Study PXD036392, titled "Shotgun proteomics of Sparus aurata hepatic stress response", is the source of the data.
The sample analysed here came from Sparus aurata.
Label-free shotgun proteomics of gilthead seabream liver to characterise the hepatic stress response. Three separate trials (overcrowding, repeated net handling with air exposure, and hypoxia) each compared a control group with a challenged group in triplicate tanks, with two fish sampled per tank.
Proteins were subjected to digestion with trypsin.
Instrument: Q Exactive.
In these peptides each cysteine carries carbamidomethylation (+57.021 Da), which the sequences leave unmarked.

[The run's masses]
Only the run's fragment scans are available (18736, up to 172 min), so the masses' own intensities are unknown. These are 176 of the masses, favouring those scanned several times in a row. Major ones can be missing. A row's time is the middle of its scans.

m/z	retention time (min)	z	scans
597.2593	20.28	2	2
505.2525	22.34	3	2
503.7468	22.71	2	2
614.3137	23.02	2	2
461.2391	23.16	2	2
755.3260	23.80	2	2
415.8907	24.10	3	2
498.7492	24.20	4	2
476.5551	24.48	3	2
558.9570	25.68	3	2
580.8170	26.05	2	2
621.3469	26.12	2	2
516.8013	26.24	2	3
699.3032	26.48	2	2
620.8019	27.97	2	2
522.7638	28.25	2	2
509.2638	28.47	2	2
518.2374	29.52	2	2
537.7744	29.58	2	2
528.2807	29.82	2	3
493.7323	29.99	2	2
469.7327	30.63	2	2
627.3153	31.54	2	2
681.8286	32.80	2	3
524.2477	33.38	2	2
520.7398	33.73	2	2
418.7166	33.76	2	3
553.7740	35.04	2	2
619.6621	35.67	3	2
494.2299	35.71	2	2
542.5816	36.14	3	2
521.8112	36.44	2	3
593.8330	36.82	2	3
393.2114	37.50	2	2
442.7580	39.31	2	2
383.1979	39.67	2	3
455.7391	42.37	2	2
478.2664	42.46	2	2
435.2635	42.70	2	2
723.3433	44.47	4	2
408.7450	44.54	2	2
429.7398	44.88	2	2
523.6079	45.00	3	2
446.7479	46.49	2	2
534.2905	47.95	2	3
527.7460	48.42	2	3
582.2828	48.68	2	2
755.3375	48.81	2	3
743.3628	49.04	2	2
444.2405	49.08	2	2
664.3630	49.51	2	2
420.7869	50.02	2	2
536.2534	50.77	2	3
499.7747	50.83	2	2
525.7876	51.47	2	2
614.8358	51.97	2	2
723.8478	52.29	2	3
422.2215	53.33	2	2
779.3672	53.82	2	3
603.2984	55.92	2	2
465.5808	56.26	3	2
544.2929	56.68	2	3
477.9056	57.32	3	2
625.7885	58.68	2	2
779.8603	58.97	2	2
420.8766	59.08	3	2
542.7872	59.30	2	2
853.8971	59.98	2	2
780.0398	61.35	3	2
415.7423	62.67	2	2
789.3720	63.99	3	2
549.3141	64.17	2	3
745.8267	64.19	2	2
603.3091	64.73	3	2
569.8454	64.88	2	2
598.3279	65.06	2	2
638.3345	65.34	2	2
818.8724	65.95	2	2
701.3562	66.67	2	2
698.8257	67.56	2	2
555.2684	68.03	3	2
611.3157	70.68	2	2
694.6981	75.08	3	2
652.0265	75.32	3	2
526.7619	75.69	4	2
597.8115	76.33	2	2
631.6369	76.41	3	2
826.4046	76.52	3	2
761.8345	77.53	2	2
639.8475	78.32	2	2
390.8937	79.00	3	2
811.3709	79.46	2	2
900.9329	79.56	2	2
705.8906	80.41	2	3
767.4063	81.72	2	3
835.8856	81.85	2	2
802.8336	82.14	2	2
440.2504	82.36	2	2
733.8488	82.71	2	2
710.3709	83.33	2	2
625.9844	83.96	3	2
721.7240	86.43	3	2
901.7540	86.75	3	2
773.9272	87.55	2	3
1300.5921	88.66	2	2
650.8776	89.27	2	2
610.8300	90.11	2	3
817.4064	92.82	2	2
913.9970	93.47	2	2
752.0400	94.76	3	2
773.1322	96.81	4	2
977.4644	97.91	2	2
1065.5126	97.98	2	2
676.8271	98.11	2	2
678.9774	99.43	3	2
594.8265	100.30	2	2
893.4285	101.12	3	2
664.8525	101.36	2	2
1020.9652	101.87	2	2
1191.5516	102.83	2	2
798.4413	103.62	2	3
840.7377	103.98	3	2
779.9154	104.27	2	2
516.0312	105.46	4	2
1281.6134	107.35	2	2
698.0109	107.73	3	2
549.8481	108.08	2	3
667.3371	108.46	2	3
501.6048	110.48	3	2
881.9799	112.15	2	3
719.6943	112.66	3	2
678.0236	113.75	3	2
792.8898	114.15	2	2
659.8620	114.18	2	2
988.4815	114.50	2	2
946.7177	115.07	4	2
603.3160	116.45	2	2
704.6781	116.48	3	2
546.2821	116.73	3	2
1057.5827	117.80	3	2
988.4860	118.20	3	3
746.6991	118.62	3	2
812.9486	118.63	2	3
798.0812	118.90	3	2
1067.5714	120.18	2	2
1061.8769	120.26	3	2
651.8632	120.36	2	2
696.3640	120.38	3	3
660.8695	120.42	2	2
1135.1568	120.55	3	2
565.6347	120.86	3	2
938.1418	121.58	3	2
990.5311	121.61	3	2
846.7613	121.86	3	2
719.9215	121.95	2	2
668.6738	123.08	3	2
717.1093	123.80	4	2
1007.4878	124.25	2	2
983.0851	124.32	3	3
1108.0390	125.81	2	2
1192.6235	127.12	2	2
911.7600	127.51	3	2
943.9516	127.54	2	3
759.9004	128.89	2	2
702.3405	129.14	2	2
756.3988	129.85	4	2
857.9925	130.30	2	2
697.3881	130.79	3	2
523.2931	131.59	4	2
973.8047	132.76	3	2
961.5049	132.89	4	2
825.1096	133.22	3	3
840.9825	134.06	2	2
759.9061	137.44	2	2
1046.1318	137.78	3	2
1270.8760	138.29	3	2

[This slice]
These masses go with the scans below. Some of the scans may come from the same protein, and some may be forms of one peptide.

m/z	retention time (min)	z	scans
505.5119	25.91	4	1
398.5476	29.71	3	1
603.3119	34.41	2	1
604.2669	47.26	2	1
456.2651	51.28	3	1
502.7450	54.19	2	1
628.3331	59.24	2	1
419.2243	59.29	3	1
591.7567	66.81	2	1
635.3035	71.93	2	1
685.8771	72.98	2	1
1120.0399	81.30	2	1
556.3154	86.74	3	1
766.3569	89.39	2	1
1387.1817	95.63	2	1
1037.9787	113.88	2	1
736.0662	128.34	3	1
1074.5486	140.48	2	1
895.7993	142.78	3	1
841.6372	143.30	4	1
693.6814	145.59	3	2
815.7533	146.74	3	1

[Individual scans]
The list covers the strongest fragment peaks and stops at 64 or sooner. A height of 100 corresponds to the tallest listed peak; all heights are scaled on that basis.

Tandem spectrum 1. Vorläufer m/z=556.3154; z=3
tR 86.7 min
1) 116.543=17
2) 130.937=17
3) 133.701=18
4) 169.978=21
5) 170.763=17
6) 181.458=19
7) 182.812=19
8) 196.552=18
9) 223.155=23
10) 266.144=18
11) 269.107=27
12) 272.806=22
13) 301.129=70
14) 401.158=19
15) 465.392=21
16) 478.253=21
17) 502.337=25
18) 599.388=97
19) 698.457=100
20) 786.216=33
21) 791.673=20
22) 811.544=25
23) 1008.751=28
First choice: MHQLTATATIPTILR - about even
Assignments:
- y4, 502.337
- y5, 599.388
- b2, 269.107

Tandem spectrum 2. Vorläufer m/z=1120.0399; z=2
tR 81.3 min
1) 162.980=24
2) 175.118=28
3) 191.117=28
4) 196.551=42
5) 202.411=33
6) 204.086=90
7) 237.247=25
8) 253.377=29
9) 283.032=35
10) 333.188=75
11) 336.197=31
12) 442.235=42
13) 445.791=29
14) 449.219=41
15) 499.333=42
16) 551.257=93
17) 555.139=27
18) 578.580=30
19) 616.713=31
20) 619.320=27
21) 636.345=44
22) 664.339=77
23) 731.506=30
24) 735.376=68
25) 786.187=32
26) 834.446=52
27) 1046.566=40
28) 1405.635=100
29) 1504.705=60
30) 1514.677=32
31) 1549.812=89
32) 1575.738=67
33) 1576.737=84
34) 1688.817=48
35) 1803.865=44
First choice: LGEHNIAVNEGTEQWIDASR - highly likely
Assignments:
- y1, 175.118
- y3, 333.188
- y12, 1405.635
- y13, 1504.705
- y14, 1575.738
- y15, 1688.817
- b5, 551.257
- b6, 664.339
- b7, 735.376
- b8, 834.446
- a6, 636.345
- y14+i, 1576.737

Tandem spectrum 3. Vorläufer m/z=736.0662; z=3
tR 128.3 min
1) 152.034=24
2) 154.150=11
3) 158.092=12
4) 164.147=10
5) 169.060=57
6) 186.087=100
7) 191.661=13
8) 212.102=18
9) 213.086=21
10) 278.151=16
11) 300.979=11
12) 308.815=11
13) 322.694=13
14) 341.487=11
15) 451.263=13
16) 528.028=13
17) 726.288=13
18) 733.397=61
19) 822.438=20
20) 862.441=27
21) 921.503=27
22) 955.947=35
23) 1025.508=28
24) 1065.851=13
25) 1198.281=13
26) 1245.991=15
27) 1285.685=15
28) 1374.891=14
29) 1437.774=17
First choice: TLHVEEIVPNVIEPSFGIGR - highly likely
Assignments:
- y7, 733.397
- y8, 862.441
- y12, 1285.685
- b4, 451.263
- b7, 822.438
- b8, 921.503
- y1-NH3, 158.092

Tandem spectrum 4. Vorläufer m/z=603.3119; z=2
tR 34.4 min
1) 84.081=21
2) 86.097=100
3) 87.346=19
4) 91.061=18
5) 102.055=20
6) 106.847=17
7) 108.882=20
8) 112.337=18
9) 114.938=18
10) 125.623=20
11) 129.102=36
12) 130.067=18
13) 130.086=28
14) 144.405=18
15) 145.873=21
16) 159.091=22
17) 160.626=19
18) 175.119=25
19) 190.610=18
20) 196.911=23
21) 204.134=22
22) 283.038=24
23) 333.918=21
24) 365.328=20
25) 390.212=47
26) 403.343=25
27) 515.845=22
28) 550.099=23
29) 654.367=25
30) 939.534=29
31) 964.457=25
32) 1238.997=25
First choice: no peptide assigned

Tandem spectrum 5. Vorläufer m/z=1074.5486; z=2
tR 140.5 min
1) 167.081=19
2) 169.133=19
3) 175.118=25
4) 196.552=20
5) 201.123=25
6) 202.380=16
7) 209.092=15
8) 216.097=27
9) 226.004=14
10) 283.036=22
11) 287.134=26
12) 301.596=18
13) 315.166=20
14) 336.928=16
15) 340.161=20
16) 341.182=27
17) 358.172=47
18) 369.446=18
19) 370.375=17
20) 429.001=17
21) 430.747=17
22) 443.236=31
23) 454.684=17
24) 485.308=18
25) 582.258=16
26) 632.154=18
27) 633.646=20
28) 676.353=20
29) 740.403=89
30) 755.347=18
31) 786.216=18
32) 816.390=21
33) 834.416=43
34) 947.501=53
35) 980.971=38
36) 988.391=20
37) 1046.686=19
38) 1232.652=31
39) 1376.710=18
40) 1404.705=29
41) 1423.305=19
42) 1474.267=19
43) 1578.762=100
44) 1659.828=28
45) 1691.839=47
First choice: AASGAVLSSGDWVLSAEELASK - highly likely
Assignments:
- y6, 676.353
- y8, 834.416
- y9, 947.501
- y11, 1232.652
- y13, 1404.705
- y15, 1578.762
- y16, 1691.839
- b4, 287.134
- b5, 358.172
- b5-H2O, 340.161
- int(ASG), 216.097
- int(SGAV), 315.166

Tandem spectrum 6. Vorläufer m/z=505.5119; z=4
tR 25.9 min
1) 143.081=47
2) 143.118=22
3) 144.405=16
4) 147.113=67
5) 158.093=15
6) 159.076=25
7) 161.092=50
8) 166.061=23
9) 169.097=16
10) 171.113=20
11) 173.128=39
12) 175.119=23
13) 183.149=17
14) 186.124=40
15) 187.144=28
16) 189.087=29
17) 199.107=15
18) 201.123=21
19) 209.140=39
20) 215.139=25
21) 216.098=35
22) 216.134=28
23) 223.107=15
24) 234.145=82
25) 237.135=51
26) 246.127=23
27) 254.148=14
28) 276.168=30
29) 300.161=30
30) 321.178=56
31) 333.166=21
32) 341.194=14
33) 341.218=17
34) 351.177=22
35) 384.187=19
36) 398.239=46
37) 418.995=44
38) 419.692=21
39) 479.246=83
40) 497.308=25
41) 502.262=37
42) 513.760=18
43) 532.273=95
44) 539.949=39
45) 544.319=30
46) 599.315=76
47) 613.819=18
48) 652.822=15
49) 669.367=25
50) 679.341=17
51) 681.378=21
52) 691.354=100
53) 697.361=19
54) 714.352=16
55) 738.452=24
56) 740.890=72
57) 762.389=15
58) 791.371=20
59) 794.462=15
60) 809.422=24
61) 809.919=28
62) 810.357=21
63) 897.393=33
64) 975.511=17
First choice: STNVHVYSRPGASAISASSK - almost certain
Assignments:
- y1, 147.113
- y2, 234.145
- y3, 321.178
- y3²⁺, 161.092
- y5, 479.246
- y11, 975.511
- y14²⁺, 691.354
- y15²⁺, 740.890
- y16²⁺, 809.422
- y16³⁺, 539.949
- b2, 189.087
- b14²⁺, 714.352
- y2-H2O, 216.134
- b4-H2O, 384.187
- b9-H2O²⁺, 513.760
- b15-NH3²⁺, 762.389
- int(GAS), 216.098
- int(SRP), 341.194
- int(NVH), 351.177
- y16²⁺+i, 809.919

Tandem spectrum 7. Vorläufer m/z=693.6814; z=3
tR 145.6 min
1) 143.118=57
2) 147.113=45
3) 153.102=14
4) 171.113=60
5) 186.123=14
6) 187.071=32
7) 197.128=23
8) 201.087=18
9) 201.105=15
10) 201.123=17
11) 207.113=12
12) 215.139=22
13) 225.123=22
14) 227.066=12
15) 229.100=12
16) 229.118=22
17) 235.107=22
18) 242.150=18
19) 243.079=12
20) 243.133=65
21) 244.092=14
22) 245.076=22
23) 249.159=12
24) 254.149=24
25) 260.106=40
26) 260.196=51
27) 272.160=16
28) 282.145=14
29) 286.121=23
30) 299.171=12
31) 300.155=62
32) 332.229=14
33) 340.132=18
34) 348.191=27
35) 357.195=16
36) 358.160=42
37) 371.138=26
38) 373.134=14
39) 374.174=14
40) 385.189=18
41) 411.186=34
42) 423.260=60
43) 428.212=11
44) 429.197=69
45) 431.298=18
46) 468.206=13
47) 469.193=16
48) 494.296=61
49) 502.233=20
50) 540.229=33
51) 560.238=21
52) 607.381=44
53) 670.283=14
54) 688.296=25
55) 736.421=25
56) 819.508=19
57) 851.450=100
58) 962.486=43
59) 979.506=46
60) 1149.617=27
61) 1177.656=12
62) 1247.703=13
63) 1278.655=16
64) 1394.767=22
First choice: ADLEMQIEGLQDELAYLK - almost certain
Assignments:
- y1, 147.113
- y2, 260.196
- y3, 423.260
- y4, 494.296
- y5, 607.381
- y6, 736.421
- y7, 851.450
- y8, 979.506
- y10, 1149.617
- y11, 1278.655
- b2, 187.071
- b3, 300.155
- b4, 429.197
- b5, 560.238
- b6, 688.296
- y8-NH3, 962.486
- b3-H2O, 282.145
- b4-H2O, 411.186
- b6-H2O, 670.283
- a3, 272.160
- int(GL-CO), 143.118
- int(GL), 171.113
- int(DL-CO), 201.123
- int(AY-CO), 207.113
- int(LE-CO), 215.139
- int(LE-H2O), 225.123
- int(DE-H2O), 227.066
- int(DL), 229.118
- int(AY), 235.107
- int(QI), 242.150
- int(LE), 243.133
- int(QD), 244.092
- int(DE), 245.076
- int(MQ), 260.106
- int(GLQ), 299.171
- int(LAY), 348.191
- int(DLE), 358.160
- int(QDE), 373.134
- int(LEM), 374.174
- int(QIEG), 428.212
- int(LEMQ), 502.233

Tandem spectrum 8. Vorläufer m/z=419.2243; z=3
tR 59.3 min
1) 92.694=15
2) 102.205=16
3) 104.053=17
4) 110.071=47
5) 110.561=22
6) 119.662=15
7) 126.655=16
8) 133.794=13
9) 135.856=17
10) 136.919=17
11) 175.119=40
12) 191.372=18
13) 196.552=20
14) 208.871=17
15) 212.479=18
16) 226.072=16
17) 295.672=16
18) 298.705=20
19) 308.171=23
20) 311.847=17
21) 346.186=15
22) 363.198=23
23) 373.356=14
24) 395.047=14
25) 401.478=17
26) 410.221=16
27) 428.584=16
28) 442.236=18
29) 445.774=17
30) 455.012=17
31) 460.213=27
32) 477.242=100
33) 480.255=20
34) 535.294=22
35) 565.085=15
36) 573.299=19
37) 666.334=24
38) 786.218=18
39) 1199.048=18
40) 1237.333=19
First choice: GLHLNMLNSTR - almost certain
Assignments:
- y1, 175.119
- y3, 363.198
- y4, 477.242
- b3, 308.171
- b5, 535.294
- b6, 666.334
- y4-NH3, 460.213
- y5-NH3, 573.299
- immonium M, 104.053
- immonium H, 110.071

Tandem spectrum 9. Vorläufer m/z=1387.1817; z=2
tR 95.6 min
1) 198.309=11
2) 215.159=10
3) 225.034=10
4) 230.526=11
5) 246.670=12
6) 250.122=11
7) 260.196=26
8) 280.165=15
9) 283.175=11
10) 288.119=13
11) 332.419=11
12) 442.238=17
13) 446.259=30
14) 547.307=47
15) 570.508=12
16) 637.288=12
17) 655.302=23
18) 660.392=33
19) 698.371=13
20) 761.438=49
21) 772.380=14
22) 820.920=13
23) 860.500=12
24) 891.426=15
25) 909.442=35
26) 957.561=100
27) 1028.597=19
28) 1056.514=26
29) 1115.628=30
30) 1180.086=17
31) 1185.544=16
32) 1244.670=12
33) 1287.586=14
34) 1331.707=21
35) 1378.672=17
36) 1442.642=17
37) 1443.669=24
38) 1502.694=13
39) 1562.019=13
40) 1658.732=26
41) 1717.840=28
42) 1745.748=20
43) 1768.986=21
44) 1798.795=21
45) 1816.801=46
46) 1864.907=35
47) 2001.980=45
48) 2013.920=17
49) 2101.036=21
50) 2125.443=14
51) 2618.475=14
First choice: GAGETTGVVHFEQESESAPVTLTGEIK - almost certain
Assignments:
- y2, 260.196
- y4, 446.259
- y5, 547.307
- y6, 660.392
- y7, 761.438
- y8, 860.500
- y9, 957.561
- y10, 1028.597
- y11, 1115.628
- y12, 1244.670
- y13, 1331.707
- y16, 1717.840
- y17, 1864.907
- y18, 2001.980
- y19, 2101.036
- b9, 772.380
- b10, 909.442
- b11, 1056.514
- b12, 1185.544
- b14, 1442.642
- b16, 1658.732
- b17, 1745.748
- b18, 1816.801
- b8-H2O, 655.302
- b10-H2O, 891.426
- b18-H2O, 1798.795
- p-NH3²⁺, 1378.672
- int(GET), 288.119

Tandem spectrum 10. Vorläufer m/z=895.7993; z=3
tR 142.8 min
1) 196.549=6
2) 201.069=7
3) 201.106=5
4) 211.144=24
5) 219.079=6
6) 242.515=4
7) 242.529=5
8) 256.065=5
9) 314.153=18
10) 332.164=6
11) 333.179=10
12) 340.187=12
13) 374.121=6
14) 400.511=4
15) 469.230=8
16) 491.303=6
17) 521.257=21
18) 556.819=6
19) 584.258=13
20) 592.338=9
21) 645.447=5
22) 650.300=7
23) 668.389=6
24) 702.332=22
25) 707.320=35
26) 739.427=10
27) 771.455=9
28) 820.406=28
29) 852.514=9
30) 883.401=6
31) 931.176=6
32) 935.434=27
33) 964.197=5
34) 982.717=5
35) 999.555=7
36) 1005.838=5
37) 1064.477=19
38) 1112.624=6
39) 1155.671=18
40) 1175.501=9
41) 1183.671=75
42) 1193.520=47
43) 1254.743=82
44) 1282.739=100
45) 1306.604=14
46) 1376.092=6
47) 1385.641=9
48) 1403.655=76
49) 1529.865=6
First choice: MSLLGLRPMLAVPIEEDLGESTGEK - almost certain
Assignments:
- y3, 333.179
- y5, 521.257
- y6, 650.300
- y7, 707.320
- y8, 820.406
- y9, 935.434
- y10, 1064.477
- y11, 1193.520
- y12, 1306.604
- y13, 1403.655
- y13²⁺, 702.332
- b2, 219.079
- b3, 332.164
- b7, 771.455
- b9, 999.555
- b10, 1112.624
- b10²⁺, 556.819
- b11, 1183.671
- b11²⁺, 592.338
- b12, 1282.739
- y11-H2O, 1175.501
- y13-H2O, 1385.641
- b2-H2O, 201.069
- b3-H2O, 314.153
- a11, 1155.671
- a12, 1254.743
- int(PI), 211.144
- int(PIE), 340.187
- int(EED), 374.121
- int(PIEE), 469.230
- int(PIEED), 584.258

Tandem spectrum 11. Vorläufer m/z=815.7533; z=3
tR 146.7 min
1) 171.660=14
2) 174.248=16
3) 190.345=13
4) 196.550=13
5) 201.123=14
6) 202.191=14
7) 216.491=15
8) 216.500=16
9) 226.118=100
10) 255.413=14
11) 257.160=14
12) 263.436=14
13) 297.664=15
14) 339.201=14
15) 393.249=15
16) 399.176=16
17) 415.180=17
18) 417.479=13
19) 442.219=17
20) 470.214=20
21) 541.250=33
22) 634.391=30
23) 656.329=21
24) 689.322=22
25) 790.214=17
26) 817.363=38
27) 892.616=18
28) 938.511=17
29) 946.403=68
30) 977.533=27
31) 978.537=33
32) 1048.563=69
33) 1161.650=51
First choice: GGHFAAFEEPQLLADDIIQFVK - highly likely
Assignments:
- y3, 393.249
- y5, 634.391
- y8, 977.533
- y9, 1048.563
- y10, 1161.650
- b4, 399.176
- b5, 470.214
- b6, 541.250
- b8, 817.363
- b9, 946.403
- a5, 442.219
- int(PQ), 226.118
- int(PQL), 339.201
- int(LADD), 415.180

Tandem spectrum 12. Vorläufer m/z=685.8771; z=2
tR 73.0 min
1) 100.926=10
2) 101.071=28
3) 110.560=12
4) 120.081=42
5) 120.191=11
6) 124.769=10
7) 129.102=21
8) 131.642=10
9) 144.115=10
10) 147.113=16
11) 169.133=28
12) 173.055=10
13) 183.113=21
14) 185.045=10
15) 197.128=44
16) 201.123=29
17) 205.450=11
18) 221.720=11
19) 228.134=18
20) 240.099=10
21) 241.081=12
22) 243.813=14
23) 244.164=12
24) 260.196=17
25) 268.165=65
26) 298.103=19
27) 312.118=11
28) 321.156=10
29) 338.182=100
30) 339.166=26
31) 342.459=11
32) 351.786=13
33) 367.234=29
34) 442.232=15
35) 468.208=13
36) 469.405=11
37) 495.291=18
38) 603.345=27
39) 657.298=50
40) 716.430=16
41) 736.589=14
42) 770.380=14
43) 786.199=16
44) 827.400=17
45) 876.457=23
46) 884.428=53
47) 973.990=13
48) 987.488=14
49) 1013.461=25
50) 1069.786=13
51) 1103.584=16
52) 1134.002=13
First choice: GPIVQRAMELEK - highly likely
Assignments:
- y1, 147.113
- y7, 876.457
- y9, 1103.584
- b3, 268.165
- b4, 367.234
- b5, 495.291
- y1-H2O, 129.102
- y8-NH3, 987.488
- immonium Q, 101.071
Likely co-fragmented peptide: EVQEGGLGFDYR (2+, m/z 685.32): y2 338.182, y5 657.298, y6 770.380, y7 827.400, y8 884.428, y9 1013.461

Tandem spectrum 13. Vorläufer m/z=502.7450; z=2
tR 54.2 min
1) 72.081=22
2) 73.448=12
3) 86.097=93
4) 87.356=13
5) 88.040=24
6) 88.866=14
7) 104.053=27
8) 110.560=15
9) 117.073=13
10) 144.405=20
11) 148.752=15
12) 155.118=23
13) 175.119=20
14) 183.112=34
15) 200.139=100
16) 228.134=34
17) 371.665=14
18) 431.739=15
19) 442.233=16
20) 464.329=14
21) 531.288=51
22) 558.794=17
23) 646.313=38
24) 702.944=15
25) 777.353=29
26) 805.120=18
First choice: NLMDGGLER - almost certain
Assignments:
- y1, 175.119
- y5, 531.288
- y6, 646.313
- y7, 777.353
- b2, 228.134
- a2, 200.139
- immonium L/I, 86.097
- immonium D, 88.040
- immonium M, 104.053

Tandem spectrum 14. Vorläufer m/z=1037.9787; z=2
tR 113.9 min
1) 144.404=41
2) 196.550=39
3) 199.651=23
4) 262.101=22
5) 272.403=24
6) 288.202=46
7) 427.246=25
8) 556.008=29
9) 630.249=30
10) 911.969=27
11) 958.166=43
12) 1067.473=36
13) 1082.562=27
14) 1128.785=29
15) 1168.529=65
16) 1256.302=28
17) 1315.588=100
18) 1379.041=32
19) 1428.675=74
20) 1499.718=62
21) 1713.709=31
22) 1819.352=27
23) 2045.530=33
First choice: SSTNWALFTYEGNSNDIR - highly likely
Assignments:
- y2, 288.202
- y9, 1067.473
- y10, 1168.529
- y11, 1315.588
- y12, 1428.675
- y13, 1499.718
- b6-NH3, 630.249

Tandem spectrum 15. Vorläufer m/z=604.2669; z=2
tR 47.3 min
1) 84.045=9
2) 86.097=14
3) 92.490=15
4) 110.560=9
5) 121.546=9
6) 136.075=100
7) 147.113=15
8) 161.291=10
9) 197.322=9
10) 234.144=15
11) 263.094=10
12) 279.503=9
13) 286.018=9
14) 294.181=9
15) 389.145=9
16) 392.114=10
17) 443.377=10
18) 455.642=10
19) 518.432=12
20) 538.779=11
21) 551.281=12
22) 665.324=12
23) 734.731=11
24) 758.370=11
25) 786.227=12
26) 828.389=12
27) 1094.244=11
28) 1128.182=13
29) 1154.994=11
First choice: ESYYNGEAFK - almost certain
Assignments:
- y1, 147.113
- y2, 294.181
- y5, 551.281
- y6, 665.324
- y7, 828.389
- immonium E-H2O, 84.045
- immonium Y, 136.075

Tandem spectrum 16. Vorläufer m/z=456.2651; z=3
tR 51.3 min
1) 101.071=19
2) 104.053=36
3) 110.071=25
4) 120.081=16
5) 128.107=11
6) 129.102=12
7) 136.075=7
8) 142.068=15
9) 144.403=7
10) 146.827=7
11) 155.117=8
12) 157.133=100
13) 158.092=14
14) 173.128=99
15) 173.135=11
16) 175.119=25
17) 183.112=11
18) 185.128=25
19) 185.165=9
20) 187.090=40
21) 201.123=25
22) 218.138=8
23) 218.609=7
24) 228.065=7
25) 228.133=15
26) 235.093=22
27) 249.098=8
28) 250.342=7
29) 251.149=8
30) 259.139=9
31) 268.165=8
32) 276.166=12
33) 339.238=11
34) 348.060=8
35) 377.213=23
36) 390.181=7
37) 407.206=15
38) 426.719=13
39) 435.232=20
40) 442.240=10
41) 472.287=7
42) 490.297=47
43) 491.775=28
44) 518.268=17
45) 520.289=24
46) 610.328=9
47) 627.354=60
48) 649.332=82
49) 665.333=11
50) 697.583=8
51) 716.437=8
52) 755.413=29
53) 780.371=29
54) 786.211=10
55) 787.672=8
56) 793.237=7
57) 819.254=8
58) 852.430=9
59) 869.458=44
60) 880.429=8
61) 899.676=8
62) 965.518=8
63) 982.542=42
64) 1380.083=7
First choice: ALTVLNQHLTTR - almost certain
Assignments:
- y1, 175.119
- y2, 276.166
- y3, 377.213
- y4, 490.297
- y5, 627.354
- y6, 755.413
- y7, 869.458
- y7²⁺, 435.232
- y8, 982.542
- y8²⁺, 491.775
- b2, 185.128
- y1-NH3, 158.092
- y2-NH3, 259.139
- y4-H2O, 472.287
- y5-NH3, 610.328
- y7-NH3, 852.430
- y7-NH3²⁺, 426.719
- y8-NH3, 965.518
- b3-H2O, 268.165
- a2, 157.133
- int(TV-CO), 173.128
- int(TV-H2O), 183.112
- int(TV), 201.123
- int(LN), 228.133
- int(HL), 251.149
- immonium Q, 101.071
- immonium H, 110.071

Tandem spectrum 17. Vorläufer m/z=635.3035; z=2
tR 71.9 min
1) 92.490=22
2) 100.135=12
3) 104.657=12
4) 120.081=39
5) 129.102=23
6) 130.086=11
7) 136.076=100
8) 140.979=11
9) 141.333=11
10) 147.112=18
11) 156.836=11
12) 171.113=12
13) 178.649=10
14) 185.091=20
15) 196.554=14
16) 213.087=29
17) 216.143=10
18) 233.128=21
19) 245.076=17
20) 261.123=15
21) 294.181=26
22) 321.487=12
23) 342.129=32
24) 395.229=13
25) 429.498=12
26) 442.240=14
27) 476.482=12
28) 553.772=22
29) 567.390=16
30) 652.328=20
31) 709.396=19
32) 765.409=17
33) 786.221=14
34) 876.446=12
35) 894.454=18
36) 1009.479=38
First choice: YPDELEQTFK - almost certain
Assignments:
- y1, 147.112
- y2, 294.181
- y3, 395.229
- y5, 652.328
- y6, 765.409
- y7, 894.454
- y8, 1009.479
- y9²⁺, 553.772
- b2, 261.123
- y1-H2O, 129.102
- y1-NH3, 130.086
- y7-H2O, 876.446
- a2, 233.128
- int(PD-CO), 185.091
- int(PD), 213.087
- int(DE), 245.076
- int(PDE), 342.129
- immonium F, 120.081
- immonium Y, 136.076

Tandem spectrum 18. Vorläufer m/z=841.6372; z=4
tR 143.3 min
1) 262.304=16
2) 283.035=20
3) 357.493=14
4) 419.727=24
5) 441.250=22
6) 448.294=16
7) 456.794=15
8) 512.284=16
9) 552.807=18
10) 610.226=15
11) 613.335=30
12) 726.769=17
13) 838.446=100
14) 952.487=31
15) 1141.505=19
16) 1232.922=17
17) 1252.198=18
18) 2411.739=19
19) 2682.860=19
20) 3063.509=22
First choice: KADCTFSMSDEDLLHLMTGQMNPQTAFFK - about even
Assignments:
- y3, 441.250
- y4, 512.284
- y5, 613.335
- y7, 838.446
- y7²⁺, 419.727
- y8, 952.487

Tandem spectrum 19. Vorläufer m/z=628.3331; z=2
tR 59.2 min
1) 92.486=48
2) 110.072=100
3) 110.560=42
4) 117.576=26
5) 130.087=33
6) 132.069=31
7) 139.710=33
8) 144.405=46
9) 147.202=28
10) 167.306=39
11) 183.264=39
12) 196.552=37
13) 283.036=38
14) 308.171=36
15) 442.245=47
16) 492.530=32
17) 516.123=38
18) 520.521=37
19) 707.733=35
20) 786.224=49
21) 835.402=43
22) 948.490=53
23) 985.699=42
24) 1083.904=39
First choice: GLHLNMLNSTR - about even
Assignments:
- y7, 835.402
- y8, 948.490
- b3, 308.171
- immonium H, 110.072

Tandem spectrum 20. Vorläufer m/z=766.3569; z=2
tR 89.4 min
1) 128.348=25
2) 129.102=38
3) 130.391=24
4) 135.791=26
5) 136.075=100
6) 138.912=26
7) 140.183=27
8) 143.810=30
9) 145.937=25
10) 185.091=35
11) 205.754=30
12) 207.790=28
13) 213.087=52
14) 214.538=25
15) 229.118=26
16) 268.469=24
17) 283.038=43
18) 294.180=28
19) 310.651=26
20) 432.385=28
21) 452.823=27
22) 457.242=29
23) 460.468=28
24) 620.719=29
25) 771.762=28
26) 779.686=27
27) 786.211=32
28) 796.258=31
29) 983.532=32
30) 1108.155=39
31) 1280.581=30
First choice: DPYQDINTQYFK - highly likely
Assignments:
- y2, 294.180
- y3, 457.242
- b2, 213.087
- y1-H2O, 129.102
- a2, 185.091
- immonium Y, 136.075

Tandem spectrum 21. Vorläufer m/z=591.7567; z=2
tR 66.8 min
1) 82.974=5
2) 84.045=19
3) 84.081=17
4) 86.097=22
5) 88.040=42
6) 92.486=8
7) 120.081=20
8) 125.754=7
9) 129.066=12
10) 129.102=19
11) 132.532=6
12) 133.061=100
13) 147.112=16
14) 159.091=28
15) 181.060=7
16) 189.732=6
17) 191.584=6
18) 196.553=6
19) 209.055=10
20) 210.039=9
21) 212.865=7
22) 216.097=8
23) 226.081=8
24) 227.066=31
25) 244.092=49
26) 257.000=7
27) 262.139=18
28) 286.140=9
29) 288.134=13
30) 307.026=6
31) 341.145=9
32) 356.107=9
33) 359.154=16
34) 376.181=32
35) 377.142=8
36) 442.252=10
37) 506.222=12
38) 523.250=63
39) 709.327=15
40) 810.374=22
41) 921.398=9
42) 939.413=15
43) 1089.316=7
First choice: DQETWFNDK - almost certain
Assignments:
- y1, 147.112
- y2, 262.139
- y3, 376.181
- y4, 523.250
- y5, 709.327
- y6, 810.374
- y7, 939.413
- b2, 244.092
- y1-H2O, 129.102
- y3-NH3, 359.154
- y4-NH3, 506.222
- y7-H2O, 921.398
- b2-H2O, 226.081
- b2-NH3, 227.066
- b3-NH3, 356.107
- a1, 88.040
- a2, 216.097
- int(TW), 288.134
- int(FND), 377.142
- immonium E-H2O, 84.045
- immonium K-NH3, 84.081
- immonium F, 120.081
- immonium W, 159.091

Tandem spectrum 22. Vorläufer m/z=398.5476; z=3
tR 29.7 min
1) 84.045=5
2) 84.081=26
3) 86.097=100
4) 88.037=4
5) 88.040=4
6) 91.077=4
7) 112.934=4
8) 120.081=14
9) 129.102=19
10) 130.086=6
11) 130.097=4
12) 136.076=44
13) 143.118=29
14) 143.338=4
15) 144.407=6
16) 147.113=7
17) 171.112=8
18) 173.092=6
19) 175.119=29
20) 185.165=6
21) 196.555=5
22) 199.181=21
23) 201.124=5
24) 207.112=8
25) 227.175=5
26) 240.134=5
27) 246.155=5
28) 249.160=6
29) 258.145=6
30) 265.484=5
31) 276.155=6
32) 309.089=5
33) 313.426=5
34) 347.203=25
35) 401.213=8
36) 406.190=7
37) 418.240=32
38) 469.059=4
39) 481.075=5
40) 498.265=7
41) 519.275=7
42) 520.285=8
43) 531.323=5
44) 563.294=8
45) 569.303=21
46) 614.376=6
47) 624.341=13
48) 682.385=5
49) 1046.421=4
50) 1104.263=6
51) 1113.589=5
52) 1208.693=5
First choice: KQGFDSLATAR - almost certain
Assignments:
- y1, 175.119
- y2, 246.155
- y3, 347.203
- y4, 418.240
- y5, 531.323
- y4-NH3, 401.213
- b2-NH3, 240.134
- b2-H2O²⁺, 120.081
- immonium Q-NH3, 84.045
- immonium K-NH3, 84.081
- immonium L/I, 86.097
- immonium D, 88.040

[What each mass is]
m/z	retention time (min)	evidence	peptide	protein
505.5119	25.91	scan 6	STNVHVYSRPGASAISASSK	CAT
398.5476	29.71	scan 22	KQGFDSLATAR	Epoxide hydrolase 1 (A0A671YVR0)
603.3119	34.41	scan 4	unknown	-
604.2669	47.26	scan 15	ESYYNGEAFK	US22 family protein (A0A671UJX4)
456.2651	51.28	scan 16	ALTVLNQHLTTR	EEF1G
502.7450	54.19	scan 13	NLMDGGLER	Epoxide hydrolase 1 (A0A671YVR0)
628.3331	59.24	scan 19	GLHLNMLNSTR (uncertain)	Epoxide hydrolase 1 (A0A671YVR0), if the peptide is right
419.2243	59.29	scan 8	GLHLNMLNSTR	Epoxide hydrolase 1 (A0A671YVR0)
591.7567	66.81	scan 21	DQETWFNDK	krt94 (or a close relative)
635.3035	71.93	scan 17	YPDELEQTFK	EEF1G
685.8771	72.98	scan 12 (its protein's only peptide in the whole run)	GPIVQRAMELEK	alanine transaminase (Q6K0C2) (rests on one peptide)
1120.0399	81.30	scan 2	LGEHNIAVNEGTEQWIDASR	trypsin (A0A671W1D8)
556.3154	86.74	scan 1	MHQLTATATIPTILR (uncertain)	FGG, if the peptide is right
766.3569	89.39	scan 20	DPYQDINTQYFK	PGM2
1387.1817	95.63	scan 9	GAGETTGVVHFEQESESAPVTLTGEIK	Cu-Zn-SOD
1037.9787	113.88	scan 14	SSTNWALFTYEGNSNDIR	DBNL
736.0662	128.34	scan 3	TLHVEEIVPNVIEPSFGIGR	GARS1
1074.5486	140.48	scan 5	AASGAVLSSGDWVLSAEELASK	KYAT1
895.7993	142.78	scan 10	MSLLGLRPMLAVPIEEDLGESTGEK	PRODH2
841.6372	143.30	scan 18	KADCTFSMSDEDLLHLMTGQMNPQTAFFK (uncertain)	SCP2, if the peptide is right
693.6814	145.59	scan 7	ADLEMQIEGLQDELAYLK	krt94 (or a close relative)
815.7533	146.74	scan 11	GGHFAAFEEPQLLADDIIQFVK	Epoxide hydrolase 1 (A0A671YVR0)

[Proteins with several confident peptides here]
- Scans 7 and 21: 2 peptides of Keratin 15 (krt94, A0A671TYG4). These scans cover residues 204-221 and 272-280 of its 416 residues.
- Scans 8, 11, 13 and 22: 4 peptides of Epoxide hydrolase 1 (LOC115596303, A0A671YVR0). These scans cover residues 343-353, 392-402, 487-495 and 577-598 of its 602 residues. Scan 19 may belong here too.
- Scans 16 and 17: 2 peptides of Eukaryotic translation elongation factor 1 gamma (EEF1G, A0A671VRJ6). These scans cover residues 138-149 and 328-337 of its 429 residues.